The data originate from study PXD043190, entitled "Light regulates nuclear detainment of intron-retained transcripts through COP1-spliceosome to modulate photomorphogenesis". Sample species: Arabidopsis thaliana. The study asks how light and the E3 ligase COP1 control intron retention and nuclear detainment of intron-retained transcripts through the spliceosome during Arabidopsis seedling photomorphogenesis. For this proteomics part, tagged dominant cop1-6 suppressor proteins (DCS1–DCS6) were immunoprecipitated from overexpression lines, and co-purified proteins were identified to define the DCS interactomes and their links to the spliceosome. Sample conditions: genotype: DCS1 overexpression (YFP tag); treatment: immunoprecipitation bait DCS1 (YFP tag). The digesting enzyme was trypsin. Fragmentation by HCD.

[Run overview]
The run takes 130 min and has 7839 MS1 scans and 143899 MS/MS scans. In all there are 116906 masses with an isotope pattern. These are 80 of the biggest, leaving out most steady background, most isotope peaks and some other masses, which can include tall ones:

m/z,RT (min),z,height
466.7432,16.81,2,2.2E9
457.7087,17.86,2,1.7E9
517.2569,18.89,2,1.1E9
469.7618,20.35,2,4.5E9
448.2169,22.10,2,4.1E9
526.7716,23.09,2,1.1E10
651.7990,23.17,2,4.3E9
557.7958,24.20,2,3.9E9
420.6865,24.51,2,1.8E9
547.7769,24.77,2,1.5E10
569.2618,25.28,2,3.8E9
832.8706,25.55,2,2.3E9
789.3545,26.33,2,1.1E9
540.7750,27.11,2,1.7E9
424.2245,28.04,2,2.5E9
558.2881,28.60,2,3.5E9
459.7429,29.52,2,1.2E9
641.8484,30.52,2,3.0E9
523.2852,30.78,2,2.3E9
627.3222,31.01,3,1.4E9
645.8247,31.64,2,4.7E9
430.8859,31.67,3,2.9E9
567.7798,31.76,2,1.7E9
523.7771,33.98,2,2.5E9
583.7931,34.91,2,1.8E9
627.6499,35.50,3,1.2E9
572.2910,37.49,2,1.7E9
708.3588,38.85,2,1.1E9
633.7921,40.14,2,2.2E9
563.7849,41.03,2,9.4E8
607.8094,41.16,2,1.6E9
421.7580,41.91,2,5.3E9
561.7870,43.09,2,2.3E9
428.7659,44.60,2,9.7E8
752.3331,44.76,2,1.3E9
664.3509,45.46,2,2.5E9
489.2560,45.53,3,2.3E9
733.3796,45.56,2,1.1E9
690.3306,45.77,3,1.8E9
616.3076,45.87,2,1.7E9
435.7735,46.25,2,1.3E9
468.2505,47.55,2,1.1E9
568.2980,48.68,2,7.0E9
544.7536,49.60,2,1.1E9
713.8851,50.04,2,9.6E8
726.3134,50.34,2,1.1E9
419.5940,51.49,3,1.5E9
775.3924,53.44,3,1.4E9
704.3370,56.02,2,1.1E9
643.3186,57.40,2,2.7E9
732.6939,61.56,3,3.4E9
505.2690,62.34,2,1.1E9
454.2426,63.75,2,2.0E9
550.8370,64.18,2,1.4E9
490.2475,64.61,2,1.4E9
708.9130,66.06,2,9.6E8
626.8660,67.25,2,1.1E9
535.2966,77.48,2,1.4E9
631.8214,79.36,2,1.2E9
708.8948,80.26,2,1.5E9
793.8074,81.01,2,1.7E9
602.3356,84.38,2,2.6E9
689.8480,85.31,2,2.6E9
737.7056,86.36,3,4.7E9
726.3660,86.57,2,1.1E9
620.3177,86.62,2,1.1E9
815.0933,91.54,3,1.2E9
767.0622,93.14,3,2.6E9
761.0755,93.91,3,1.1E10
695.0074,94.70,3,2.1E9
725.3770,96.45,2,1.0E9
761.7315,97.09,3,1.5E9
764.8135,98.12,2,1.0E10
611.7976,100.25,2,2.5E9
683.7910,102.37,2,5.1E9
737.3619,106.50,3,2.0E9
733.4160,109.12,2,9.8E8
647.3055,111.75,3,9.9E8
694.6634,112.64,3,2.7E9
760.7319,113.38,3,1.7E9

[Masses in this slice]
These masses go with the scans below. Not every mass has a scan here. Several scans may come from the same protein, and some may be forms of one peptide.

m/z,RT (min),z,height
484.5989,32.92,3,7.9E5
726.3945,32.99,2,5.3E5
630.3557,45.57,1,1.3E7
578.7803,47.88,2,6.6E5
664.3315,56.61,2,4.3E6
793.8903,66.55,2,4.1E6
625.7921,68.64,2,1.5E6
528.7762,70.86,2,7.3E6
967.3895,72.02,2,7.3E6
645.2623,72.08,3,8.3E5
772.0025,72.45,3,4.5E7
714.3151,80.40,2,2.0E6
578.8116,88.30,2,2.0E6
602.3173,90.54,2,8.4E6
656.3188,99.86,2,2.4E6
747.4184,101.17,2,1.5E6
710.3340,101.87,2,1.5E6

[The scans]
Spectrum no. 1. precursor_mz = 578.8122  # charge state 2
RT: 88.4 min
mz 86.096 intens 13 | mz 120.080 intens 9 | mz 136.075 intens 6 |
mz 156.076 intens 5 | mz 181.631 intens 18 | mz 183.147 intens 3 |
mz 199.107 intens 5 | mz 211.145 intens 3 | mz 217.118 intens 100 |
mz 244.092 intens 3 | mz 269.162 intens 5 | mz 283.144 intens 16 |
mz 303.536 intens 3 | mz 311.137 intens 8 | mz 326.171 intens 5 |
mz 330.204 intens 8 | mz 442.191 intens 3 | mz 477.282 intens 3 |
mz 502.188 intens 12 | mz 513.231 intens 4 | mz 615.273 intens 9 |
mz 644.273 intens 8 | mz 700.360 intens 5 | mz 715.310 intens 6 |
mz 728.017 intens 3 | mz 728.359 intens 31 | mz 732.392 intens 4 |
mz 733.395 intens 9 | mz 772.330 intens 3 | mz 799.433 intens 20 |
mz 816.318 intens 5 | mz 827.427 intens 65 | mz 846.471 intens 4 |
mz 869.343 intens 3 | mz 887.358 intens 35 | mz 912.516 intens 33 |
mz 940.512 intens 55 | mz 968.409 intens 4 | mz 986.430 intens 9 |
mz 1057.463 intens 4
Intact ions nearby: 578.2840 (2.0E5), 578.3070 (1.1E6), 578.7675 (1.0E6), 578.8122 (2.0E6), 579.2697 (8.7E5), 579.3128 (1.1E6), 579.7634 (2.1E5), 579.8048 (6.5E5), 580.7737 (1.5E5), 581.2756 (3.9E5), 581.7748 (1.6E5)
Fragment matches: 217.118: y2 +PT, 330.204: y3 +L, 502.188: b4, 615.273: b5 +L, 728.359: b6 +L, 827.427: b7 +V, 940.512: b8 +L, 199.107: y2-H2O, 700.360: a6, 799.433: a7, 912.516: a8, 211.145: int LP, 86.096: immonium L/I
Rank 1: RDDDLLVLPT (99%)
Protein: L-ascorbate peroxidase T, chloroplastic (APXT, Q42593)

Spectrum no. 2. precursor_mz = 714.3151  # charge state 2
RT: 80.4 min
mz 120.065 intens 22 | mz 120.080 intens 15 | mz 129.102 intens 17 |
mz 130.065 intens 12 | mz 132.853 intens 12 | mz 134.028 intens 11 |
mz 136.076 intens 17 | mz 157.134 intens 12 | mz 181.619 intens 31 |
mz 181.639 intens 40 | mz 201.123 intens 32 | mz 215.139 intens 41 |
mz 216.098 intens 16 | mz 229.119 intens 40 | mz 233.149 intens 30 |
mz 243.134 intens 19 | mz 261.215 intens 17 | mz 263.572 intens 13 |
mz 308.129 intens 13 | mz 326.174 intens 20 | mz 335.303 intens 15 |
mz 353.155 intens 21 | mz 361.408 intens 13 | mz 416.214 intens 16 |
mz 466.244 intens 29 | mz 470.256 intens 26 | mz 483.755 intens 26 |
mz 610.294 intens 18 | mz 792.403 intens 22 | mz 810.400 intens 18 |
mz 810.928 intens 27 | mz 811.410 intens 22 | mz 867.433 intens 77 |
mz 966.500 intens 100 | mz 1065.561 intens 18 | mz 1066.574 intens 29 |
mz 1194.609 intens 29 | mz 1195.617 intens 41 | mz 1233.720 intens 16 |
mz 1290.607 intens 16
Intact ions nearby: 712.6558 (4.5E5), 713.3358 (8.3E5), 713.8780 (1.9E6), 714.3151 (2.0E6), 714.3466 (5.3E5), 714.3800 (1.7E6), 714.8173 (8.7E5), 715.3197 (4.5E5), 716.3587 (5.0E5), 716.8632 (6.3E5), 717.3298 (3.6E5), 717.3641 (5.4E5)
Fragment matches: no assignments
Rank 1: no peptide assigned

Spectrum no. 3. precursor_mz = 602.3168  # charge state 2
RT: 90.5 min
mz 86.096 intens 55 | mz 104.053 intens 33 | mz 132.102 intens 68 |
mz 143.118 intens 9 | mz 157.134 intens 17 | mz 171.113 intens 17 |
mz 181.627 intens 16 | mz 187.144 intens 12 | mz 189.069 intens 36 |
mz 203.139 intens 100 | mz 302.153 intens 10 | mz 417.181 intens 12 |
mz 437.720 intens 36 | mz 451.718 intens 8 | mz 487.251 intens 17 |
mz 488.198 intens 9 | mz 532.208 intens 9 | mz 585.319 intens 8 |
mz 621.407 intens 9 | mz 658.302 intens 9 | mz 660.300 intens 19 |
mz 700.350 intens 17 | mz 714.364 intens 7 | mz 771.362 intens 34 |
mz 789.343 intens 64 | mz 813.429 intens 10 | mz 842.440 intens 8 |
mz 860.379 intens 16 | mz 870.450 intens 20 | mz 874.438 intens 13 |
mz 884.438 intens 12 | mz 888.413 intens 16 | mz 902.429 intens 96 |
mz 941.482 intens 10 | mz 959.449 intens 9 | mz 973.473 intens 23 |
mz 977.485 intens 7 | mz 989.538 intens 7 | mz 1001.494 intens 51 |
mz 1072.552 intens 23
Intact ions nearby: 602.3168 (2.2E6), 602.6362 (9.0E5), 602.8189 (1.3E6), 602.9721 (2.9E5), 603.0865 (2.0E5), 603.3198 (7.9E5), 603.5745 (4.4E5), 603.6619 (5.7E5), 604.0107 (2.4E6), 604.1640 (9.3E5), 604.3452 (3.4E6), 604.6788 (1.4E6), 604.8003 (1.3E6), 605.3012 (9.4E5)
Fragment matches: 132.102: y1 +L, 203.139: y2 +A, 189.069: b2 +MG, 302.153: b3 +L, 417.181: b4 +D, 532.208: b5 +D, 660.300: b6 +K, 789.343: b7 +E, 902.429: b8 +I, 451.718: b8++, 1001.494: b9 +V, 874.438: a8, 143.118: int GL-CO, 171.113: int GL, 488.198: int DDKE, 86.096: immonium L/I, 104.053: immonium M
Rank 1: MGLDDKEIVAL (99%)
Protein: L-ascorbate peroxidase T, chloroplastic (APXT, Q42593)

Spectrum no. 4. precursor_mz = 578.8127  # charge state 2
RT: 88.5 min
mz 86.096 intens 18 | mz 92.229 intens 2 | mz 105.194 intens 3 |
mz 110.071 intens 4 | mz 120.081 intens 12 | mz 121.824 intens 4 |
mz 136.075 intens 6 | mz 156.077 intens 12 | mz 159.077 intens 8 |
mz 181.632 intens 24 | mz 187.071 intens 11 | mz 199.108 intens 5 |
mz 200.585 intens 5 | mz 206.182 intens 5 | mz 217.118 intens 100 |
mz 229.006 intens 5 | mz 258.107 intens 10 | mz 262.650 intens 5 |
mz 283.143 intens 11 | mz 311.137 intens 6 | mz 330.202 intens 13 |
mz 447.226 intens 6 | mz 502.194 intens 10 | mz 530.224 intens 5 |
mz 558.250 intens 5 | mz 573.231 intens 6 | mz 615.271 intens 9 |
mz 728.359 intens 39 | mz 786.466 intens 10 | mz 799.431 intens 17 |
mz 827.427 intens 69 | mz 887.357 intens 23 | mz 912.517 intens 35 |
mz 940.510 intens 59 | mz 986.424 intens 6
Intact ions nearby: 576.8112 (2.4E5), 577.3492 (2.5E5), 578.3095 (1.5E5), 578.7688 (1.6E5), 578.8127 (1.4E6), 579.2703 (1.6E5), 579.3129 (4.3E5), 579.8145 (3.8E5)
Same precursor as scan 1 and at about the same time. Recurring here: scan 1's b4, b5, b6, b7, b8, y2 and y3.
Fragment matches: 217.118: y2 +PT, 330.202: y3 +L, 502.194: b4, 615.271: b5 +L, 728.359: b6 +L, 827.427: b7 +V, 940.510: b8 +L, 199.108: y2-H2O, 799.431: a7, 912.517: a8, 86.096: immonium L/I
Rank 1: RDDDLLVLPT (99%)
Protein: L-ascorbate peroxidase T, chloroplastic (APXT, Q42593)

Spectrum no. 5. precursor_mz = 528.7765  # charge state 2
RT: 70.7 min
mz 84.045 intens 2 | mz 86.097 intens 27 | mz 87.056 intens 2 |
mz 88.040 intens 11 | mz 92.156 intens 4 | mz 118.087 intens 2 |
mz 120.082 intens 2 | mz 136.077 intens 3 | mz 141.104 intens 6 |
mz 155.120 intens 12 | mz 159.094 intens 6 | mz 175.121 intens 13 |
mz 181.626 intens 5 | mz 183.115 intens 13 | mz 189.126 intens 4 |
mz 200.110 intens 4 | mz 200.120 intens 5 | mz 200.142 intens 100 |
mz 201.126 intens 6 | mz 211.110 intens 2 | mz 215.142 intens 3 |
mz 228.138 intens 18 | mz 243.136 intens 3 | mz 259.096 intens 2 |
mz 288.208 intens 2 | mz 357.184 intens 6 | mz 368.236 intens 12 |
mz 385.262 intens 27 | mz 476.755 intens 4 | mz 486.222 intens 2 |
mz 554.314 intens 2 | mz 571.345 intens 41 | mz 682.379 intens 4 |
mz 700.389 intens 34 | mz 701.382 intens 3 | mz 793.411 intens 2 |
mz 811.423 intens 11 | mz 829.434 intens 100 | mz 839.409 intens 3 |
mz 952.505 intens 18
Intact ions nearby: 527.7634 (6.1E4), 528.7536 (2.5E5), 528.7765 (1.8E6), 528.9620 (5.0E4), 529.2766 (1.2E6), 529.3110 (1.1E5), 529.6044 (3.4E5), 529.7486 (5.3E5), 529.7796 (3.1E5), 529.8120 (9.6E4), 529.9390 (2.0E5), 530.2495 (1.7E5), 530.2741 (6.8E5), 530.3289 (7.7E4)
Fragment matches: 175.121: y1 +R, 288.208: y2 +L, 385.262: y3 +P, 571.345: y4 +W, 700.389: y5 +E, 829.434: y6 +E, 228.138: b2 +NI, 357.184: b3 +E, 486.222: b4 +E, 368.236: y3-NH3, 554.314: y4-NH3, 682.379: y5-H2O, 811.423: y6-H2O, 211.110: b2-NH3, 87.056: a1, 200.142: a2, 215.142: int IE-CO, 243.136: int IE, 259.096: int EE, 84.045: immonium E-H2O, 86.097: immonium L/I, 159.094: immonium W
Rank 1: NIEEWPLR (99%)
Protein: L-ascorbate peroxidase T, chloroplastic (APXT, Q42593)

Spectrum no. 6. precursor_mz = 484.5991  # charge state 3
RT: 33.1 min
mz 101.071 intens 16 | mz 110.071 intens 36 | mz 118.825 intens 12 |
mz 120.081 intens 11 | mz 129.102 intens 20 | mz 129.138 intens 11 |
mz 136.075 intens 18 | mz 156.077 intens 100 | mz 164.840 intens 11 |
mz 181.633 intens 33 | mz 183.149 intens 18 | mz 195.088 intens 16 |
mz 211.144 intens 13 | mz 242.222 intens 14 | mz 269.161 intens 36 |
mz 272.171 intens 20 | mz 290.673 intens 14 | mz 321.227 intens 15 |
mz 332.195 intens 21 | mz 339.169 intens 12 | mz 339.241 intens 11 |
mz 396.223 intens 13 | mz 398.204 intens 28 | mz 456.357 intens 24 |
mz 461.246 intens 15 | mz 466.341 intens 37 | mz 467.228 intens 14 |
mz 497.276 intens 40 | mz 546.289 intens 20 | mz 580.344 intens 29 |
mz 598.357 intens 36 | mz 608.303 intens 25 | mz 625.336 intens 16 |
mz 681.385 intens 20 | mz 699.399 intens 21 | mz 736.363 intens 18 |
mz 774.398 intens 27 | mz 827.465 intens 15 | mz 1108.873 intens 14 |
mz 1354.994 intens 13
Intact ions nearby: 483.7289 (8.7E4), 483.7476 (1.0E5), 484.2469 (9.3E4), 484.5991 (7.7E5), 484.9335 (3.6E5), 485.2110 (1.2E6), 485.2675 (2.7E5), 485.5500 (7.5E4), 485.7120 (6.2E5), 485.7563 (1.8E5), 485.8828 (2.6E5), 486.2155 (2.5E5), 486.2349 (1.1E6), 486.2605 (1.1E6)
Fragment matches: 156.077: y1 +H, 269.161: y2 +I, 398.204: y3 +E, 497.276: y4 +V, 625.336: y5 +Q, 339.241: b3 +KPL, 598.357: b6 +TGT, 699.399: b7 +T, 827.465: b8 +Q, 608.303: y5-NH3, 736.363: y6-NH3, 321.227: b3-H2O, 580.344: b6-H2O, 290.673: b6-H2O++, 681.385: b7-H2O, 183.149: int PL-CO, 211.144: int PL, 101.071: immonium Q, 110.071: immonium H
Rank 1: KPLTGTTQQVEIH (99%)
Protein: Aspartate--tRNA ligase 1, cytoplasmic (At4g26870, Q8H104)

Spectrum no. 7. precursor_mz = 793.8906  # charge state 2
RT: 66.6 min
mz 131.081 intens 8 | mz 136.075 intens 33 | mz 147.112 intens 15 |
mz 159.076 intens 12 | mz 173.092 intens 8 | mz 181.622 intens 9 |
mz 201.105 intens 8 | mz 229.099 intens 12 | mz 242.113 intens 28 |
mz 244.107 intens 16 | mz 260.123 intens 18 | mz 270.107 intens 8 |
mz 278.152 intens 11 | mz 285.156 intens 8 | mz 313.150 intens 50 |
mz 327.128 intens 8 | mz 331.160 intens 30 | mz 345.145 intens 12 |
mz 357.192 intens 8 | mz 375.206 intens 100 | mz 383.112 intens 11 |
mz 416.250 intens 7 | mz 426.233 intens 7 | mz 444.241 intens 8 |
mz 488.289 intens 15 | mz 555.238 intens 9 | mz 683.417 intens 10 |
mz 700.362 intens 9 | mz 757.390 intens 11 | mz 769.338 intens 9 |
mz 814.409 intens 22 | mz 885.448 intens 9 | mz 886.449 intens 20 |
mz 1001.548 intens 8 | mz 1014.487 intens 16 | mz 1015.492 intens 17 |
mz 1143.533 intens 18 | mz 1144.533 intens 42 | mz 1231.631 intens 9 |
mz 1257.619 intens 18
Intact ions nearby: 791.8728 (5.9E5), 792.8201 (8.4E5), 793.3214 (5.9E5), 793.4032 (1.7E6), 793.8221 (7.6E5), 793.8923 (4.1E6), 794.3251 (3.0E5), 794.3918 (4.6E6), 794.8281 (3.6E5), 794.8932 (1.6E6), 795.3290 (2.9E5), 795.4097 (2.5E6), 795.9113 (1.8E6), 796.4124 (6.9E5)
Fragment matches: 147.112: y1 +K, 278.152: y2 +M, 375.206: y3 +P, 488.289: y4 +I, 700.362: y6 +PD, 757.390: y7 +G, 814.409: y8 +G, 885.448: y9 +A, 1014.487: y10 +E, 1143.533: y11 +E, 159.076: b2 +SA, 260.123: b3 +T, 331.160: b4 +A, 444.241: b5 +I, 357.192: y3-H2O, 242.113: b3-H2O, 313.150: b4-H2O, 426.233: b5-H2O, 131.081: a2, 416.250: a5, 173.092: int AT, 201.105: int PM-CO, 229.099: int PM, 270.107: int GPD, 327.128: int GGPD, 1015.492: y10 isotope
Rank 1: SATAIEEAGGPDIPMK (99%)
Protein: L-ascorbate peroxidase T, chloroplastic (APXT, Q42593)

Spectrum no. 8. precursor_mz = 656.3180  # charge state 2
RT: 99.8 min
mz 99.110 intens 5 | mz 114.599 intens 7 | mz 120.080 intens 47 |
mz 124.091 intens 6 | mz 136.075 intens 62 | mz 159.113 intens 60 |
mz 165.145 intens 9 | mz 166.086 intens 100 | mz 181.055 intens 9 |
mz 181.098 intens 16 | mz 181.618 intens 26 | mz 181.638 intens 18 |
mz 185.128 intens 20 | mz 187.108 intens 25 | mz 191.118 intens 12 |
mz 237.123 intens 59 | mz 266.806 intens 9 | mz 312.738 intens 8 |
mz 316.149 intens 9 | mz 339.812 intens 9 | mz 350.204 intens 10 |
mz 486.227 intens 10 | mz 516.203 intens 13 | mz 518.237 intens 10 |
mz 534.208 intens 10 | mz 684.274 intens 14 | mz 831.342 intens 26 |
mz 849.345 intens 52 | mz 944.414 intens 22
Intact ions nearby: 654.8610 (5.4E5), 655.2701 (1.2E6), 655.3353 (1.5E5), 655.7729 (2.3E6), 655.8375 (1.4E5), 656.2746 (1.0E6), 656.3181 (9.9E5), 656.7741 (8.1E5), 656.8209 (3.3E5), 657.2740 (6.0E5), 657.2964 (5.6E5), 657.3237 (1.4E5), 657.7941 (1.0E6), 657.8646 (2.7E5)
Fragment matches: 166.086: y1 +F, 237.123: y2 +A, 350.204: y3 +L, 187.108: b2 +SV, 316.149: b3 +E, 849.345: b8, 831.342: b8-H2O, 944.414: b9-H2O, 159.113: a2, 185.128: int LA, 120.080: immonium F
Rank 1: SVETSSEEILAF (99%)
Protein: Pyruvate dehydrogenase E1 component subunit alpha-2, mitochondrial (IAR4, Q8H1Y0)

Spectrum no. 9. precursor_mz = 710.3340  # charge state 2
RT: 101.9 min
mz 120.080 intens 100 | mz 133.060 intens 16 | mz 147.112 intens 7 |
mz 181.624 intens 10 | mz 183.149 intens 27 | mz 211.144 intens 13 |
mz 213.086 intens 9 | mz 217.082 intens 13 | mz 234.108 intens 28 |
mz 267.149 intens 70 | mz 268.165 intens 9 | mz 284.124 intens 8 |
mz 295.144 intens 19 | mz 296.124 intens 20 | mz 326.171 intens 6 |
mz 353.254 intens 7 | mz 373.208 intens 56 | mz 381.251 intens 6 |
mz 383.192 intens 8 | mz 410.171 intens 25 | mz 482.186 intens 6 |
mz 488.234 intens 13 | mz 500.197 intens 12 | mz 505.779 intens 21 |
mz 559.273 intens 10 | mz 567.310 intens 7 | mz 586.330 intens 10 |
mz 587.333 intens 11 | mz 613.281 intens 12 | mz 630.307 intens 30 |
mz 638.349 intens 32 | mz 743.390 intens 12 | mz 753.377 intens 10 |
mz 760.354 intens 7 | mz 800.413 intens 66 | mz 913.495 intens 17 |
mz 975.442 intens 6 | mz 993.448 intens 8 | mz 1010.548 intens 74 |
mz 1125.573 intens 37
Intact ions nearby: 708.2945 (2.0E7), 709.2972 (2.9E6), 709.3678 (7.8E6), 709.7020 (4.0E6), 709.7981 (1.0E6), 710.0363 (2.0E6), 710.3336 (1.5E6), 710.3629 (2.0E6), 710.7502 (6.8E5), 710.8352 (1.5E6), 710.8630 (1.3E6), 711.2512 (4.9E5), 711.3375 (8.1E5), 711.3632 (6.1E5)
Fragment matches: 133.060: y1 +N, 234.108: y2 +T, 993.448: y9, 217.082: b2 +ES, 975.442: y9-H2O, 296.124: b3-H2O, 284.124: int PDA, 326.171: int IPD, 500.197: int PDASE, 613.281: int PDASEL, 120.080: immonium F
Rank 1: ESPIPDASELFTN (75%); or another sequence or form (25%)
Protein: Pyruvate dehydrogenase E1 component subunit alpha-2, mitochondrial (IAR4, Q8H1Y0), if the peptide is right

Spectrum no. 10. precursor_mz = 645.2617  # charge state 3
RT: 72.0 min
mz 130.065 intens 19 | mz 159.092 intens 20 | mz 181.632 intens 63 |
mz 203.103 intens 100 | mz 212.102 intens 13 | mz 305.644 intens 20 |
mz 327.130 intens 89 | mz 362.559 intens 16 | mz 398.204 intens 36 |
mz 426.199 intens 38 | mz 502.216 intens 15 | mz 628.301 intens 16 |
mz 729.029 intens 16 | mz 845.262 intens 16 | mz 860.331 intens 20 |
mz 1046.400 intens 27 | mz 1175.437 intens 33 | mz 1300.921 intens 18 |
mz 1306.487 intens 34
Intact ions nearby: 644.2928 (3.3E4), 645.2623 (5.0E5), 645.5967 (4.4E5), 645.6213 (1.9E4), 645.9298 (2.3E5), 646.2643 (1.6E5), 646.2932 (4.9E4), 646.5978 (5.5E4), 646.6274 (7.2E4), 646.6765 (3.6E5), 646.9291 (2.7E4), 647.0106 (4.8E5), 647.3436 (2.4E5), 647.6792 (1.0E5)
Fragment matches: 203.103: y2 +PS, 628.301: y7, 502.216: b4, 860.331: b7 +EDN, 1046.400: b8 +W, 1175.437: b9 +E, 1306.487: b10 +M, 212.102: int PGG, 327.130: int PGGD, 426.199: int PGGDV, 159.092: immonium W
Rank 1: KDEEEDNWEMPGGDVPS (90%)
Protein: hypothetical protein (AT9943_LOCUS12176, A0A7G2ENT5)

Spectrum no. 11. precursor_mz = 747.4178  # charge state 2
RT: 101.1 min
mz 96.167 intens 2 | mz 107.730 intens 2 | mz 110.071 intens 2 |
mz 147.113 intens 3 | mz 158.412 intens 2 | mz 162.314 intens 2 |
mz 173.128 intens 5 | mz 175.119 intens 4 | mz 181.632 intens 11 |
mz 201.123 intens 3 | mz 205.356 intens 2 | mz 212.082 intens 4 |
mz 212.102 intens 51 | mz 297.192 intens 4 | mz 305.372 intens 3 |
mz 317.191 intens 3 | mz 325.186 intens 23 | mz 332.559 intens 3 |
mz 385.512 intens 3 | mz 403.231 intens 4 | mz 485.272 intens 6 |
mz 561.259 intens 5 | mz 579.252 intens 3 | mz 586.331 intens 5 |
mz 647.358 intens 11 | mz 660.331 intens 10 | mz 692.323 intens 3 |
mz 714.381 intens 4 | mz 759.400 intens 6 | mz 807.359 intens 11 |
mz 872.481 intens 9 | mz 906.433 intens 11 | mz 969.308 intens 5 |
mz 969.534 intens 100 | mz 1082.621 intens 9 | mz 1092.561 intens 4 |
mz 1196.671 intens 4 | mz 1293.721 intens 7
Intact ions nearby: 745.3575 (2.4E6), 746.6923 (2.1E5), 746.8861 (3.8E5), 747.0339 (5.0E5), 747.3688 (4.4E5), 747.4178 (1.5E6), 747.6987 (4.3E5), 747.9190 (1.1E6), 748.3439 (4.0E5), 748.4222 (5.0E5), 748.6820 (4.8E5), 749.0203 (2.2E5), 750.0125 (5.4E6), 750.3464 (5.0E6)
Fragment matches: 175.119: y1 +R, 317.191: y3 +AA, 561.259: y5 +ED, 660.331: y6 +V, 759.400: y7 +V, 872.481: y8 +L, 969.534: y9 +P, 485.272: y9++, 1082.621: y10 +L, 1196.671: y11 +N, 1293.721: y12 +P, 647.358: y12++, 201.123: b2 +SL, 173.128: a2, 212.102: int PN, 325.186: int LPN
Rank 1: SLPNLPLVVEDAAR (99%)
Protein: Aspartate--tRNA ligase 1, cytoplasmic (At4g26870, Q8H104)

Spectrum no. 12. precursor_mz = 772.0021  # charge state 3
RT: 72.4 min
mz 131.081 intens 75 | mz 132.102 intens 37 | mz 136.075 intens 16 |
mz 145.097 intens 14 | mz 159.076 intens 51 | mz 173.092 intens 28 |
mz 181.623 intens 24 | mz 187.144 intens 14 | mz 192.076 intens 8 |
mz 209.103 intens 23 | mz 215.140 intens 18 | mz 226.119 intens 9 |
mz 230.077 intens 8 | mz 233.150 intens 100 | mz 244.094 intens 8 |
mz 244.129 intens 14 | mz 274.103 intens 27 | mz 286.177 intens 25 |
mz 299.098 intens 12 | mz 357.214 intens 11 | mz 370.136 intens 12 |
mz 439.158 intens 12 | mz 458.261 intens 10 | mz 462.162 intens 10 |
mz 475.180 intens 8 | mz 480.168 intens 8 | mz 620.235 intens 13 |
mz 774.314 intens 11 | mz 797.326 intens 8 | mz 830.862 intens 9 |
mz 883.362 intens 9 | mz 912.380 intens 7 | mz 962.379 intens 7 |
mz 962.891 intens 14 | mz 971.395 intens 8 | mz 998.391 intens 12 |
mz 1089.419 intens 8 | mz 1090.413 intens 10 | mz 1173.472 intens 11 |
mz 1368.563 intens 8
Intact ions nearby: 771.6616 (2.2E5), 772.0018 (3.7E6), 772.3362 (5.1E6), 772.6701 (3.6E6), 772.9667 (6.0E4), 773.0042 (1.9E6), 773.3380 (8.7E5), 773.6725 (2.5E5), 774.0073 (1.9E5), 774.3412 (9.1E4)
Fragment matches: no assignments
Rank 1: unknown

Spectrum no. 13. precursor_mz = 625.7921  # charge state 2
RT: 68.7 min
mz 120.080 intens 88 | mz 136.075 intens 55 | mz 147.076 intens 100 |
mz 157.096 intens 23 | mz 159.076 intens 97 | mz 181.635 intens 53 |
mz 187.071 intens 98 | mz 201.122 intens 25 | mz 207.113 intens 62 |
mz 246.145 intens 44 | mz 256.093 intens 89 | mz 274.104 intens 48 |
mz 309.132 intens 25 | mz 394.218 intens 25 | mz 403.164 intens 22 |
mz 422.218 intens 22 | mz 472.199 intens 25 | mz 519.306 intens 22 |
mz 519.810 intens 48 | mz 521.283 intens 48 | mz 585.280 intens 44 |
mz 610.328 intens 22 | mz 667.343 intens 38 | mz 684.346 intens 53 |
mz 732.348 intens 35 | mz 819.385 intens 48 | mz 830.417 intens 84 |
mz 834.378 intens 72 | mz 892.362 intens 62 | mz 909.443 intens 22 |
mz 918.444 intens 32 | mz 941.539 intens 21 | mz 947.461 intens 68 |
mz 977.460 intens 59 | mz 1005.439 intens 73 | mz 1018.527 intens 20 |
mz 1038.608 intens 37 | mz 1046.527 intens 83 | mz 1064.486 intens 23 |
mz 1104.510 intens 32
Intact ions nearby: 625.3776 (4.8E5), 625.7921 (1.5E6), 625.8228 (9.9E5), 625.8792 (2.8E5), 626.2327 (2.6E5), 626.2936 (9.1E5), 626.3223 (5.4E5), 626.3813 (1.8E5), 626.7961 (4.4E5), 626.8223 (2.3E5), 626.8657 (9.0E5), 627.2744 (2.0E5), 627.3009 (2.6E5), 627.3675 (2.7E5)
Fragment matches: 147.076: y2 +GA, 246.145: y3 +V, 610.328: y7, 667.343: y8 +G, 830.417: y9 +Y, 187.071: b2 +DA, 274.104: b3 +S, 892.362: b9, 1005.439: b10 +I, 1104.510: b11 +V, 256.093: b3-H2O, 403.164: b4-H2O, 159.076: a2, 157.096: int VG, 309.132: int GGHG, 120.080: immonium F, 136.075: immonium Y
Rank 1: DASFYGGHGIVGA (99%)
Protein: Pyruvate dehydrogenase E1 component subunit alpha-2, mitochondrial (IAR4, Q8H1Y0)

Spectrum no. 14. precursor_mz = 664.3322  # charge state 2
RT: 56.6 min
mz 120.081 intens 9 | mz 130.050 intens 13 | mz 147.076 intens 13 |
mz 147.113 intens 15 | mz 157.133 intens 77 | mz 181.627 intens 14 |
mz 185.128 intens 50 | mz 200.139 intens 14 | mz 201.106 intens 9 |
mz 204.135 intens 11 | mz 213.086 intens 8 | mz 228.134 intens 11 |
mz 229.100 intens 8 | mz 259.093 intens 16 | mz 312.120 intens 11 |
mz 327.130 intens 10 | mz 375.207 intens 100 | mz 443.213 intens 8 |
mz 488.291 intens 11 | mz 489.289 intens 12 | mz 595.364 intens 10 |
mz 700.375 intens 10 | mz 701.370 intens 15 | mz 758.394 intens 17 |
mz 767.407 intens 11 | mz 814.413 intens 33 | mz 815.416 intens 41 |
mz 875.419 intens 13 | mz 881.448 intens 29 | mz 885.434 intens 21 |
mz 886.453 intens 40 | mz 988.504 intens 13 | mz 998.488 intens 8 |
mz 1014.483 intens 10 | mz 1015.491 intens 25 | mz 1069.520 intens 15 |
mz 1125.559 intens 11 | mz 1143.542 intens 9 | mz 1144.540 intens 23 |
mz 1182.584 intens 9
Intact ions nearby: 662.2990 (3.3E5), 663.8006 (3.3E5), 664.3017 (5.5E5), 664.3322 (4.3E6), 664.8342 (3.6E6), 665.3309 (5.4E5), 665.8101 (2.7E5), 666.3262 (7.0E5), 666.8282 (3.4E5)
Compared with scan 7, the neutral mass is about 259.12 Da lighter. Shared peaks include scan 7's y1, y3, y4, y6, y8, y10 and y11. Moved by the same mass: that scan's b5 to 185.128 (b2 here).
Fragment matches: 147.113: y1 +K, 375.207: y3 +PM, 488.291: y4 +I, 700.375: y6 +PD, 814.413: y8 +GG, 1014.483: y10 +EA, 1143.542: y11 +E, 185.128: b2 +AI, 443.213: b4 +EE, 157.133: a2, 201.106: int PM-CO, 213.086: int PD, 229.100: int PM, 259.093: int EE, 327.130: int GGPD
Rank 1: AIEEAGGPDIPMK (99%)
Protein: L-ascorbate peroxidase T, chloroplastic (APXT, Q42593)

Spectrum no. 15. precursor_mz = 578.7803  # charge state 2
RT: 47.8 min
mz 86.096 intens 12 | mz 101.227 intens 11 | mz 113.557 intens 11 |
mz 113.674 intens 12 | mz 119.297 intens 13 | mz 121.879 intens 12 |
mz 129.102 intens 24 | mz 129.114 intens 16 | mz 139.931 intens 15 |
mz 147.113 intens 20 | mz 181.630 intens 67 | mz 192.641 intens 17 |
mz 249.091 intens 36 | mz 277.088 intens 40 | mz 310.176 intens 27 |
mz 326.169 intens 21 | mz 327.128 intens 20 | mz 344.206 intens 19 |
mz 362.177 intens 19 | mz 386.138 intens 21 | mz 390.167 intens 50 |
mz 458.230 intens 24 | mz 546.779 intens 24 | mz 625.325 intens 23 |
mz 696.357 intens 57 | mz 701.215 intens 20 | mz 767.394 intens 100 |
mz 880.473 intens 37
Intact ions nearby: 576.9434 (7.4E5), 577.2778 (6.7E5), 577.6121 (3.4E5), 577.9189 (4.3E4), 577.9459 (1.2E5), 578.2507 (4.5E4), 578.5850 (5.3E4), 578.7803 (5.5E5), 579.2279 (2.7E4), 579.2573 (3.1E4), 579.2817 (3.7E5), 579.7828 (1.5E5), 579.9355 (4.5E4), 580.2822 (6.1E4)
Fragment matches: 147.113: y1 +K, 310.176: y2 +Y, 625.325: y5 +DSL, 696.357: y6 +A, 767.394: y7 +A, 880.473: y8 +I, 277.088: b2 +M[+15.9949]E, 390.167: b3 +I, 129.102: y1-H2O, 326.169: b3-CH4SO, 249.091: a2, 362.177: a3, 546.779: precursor-CH4SO++, 86.096: immonium L/I
Rank 1: M[+15.9949]EIAADSLYK (99%)
Protein: Pyruvate dehydrogenase E1 component subunit alpha-2, mitochondrial (IAR4, Q8H1Y0) (or a close relative)

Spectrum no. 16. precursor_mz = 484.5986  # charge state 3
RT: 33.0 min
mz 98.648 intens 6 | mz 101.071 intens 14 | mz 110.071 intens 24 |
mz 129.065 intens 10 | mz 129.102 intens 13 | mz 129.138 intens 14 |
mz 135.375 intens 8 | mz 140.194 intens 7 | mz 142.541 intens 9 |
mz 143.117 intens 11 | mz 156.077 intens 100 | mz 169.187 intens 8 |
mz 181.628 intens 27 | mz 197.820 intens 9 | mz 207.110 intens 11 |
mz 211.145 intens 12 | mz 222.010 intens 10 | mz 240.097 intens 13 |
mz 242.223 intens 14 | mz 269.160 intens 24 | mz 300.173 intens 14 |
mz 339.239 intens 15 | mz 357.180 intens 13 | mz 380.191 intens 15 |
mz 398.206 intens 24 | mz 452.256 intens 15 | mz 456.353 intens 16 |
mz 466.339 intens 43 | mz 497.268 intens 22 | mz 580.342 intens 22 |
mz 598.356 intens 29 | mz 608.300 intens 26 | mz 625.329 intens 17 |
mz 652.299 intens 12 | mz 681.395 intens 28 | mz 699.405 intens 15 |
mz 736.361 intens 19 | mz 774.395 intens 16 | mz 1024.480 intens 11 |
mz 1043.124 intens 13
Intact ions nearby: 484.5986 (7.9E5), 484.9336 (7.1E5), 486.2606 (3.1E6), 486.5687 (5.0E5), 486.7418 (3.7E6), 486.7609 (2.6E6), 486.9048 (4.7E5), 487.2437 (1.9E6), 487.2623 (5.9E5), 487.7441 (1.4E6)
Same precursor as scan 6 and at about the same time. Recurring here: scan 6's b3, b6, b7, y1, y2, y3, y4 and y5.
Fragment matches: 156.077: y1 +H, 269.160: y2 +I, 398.206: y3 +E, 497.268: y4 +V, 625.329: y5 +Q, 339.239: b3 +KPL, 598.356: b6 +TGT, 699.405: b7 +T, 380.191: y3-H2O, 608.300: y5-NH3, 736.361: y6-NH3, 580.342: b6-H2O, 681.395: b7-H2O, 211.145: int PL, 101.071: immonium Q, 110.071: immonium H
Rank 1: KPLTGTTQQVEIH (99%)
Protein: Aspartate--tRNA ligase 1, cytoplasmic (At4g26870, Q8H104)

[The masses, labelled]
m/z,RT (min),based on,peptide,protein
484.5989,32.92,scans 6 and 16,KPLTGTTQQVEIH,At4g26870
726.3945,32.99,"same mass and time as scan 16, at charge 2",KPLTGTTQQVEIH,At4g26870
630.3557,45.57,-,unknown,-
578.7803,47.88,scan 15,M[+15.9949]EIAADSLYK,IAR4 (or a close relative)
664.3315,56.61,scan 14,AIEEAGGPDIPMK,APXT
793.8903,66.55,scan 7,SATAIEEAGGPDIPMK,APXT
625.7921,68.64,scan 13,DASFYGGHGIVGA,IAR4
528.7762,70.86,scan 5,NIEEWPLR,APXT
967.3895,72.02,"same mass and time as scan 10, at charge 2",KDEEEDNWEMPGGDVPS,hypothetical protein (A0A7G2ENT5)
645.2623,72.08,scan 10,KDEEEDNWEMPGGDVPS,hypothetical protein (A0A7G2ENT5)
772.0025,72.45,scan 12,unknown,-
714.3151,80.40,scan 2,unknown,-
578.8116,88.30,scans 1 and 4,RDDDLLVLPT,APXT
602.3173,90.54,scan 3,MGLDDKEIVAL,APXT
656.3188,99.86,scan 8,SVETSSEEILAF,IAR4
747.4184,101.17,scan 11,SLPNLPLVVEDAAR,At4g26870
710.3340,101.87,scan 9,ESPIPDASELFTN (uncertain),"IAR4, if the peptide is right"

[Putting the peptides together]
- Scans 1, 3, 4, 5, 7 and 14: 5 peptides of L-ascorbate peroxidase T, chloroplastic (APXT, Q42593). These scans cover residues 120-127, 175-190, 227-237 and 292-301 of its 426 residues.
- Scans 6, 11 and 16: 2 peptides of Aspartate--tRNA ligase 1, cytoplasmic (At4g26870, Q8H104). These scans cover residues 152-164 and 174-187 of its 532 residues.
- Scans 8, 13 and 15: 3 peptides of Pyruvate dehydrogenase E1 component subunit alpha-2, mitochondrial (IAR4, Q8H1Y0). These scans cover residues 55-66, 76-85 and 161-173 of its 393 residues. 1 of the peptides could also come from a close relative. Scan 9 may belong here too.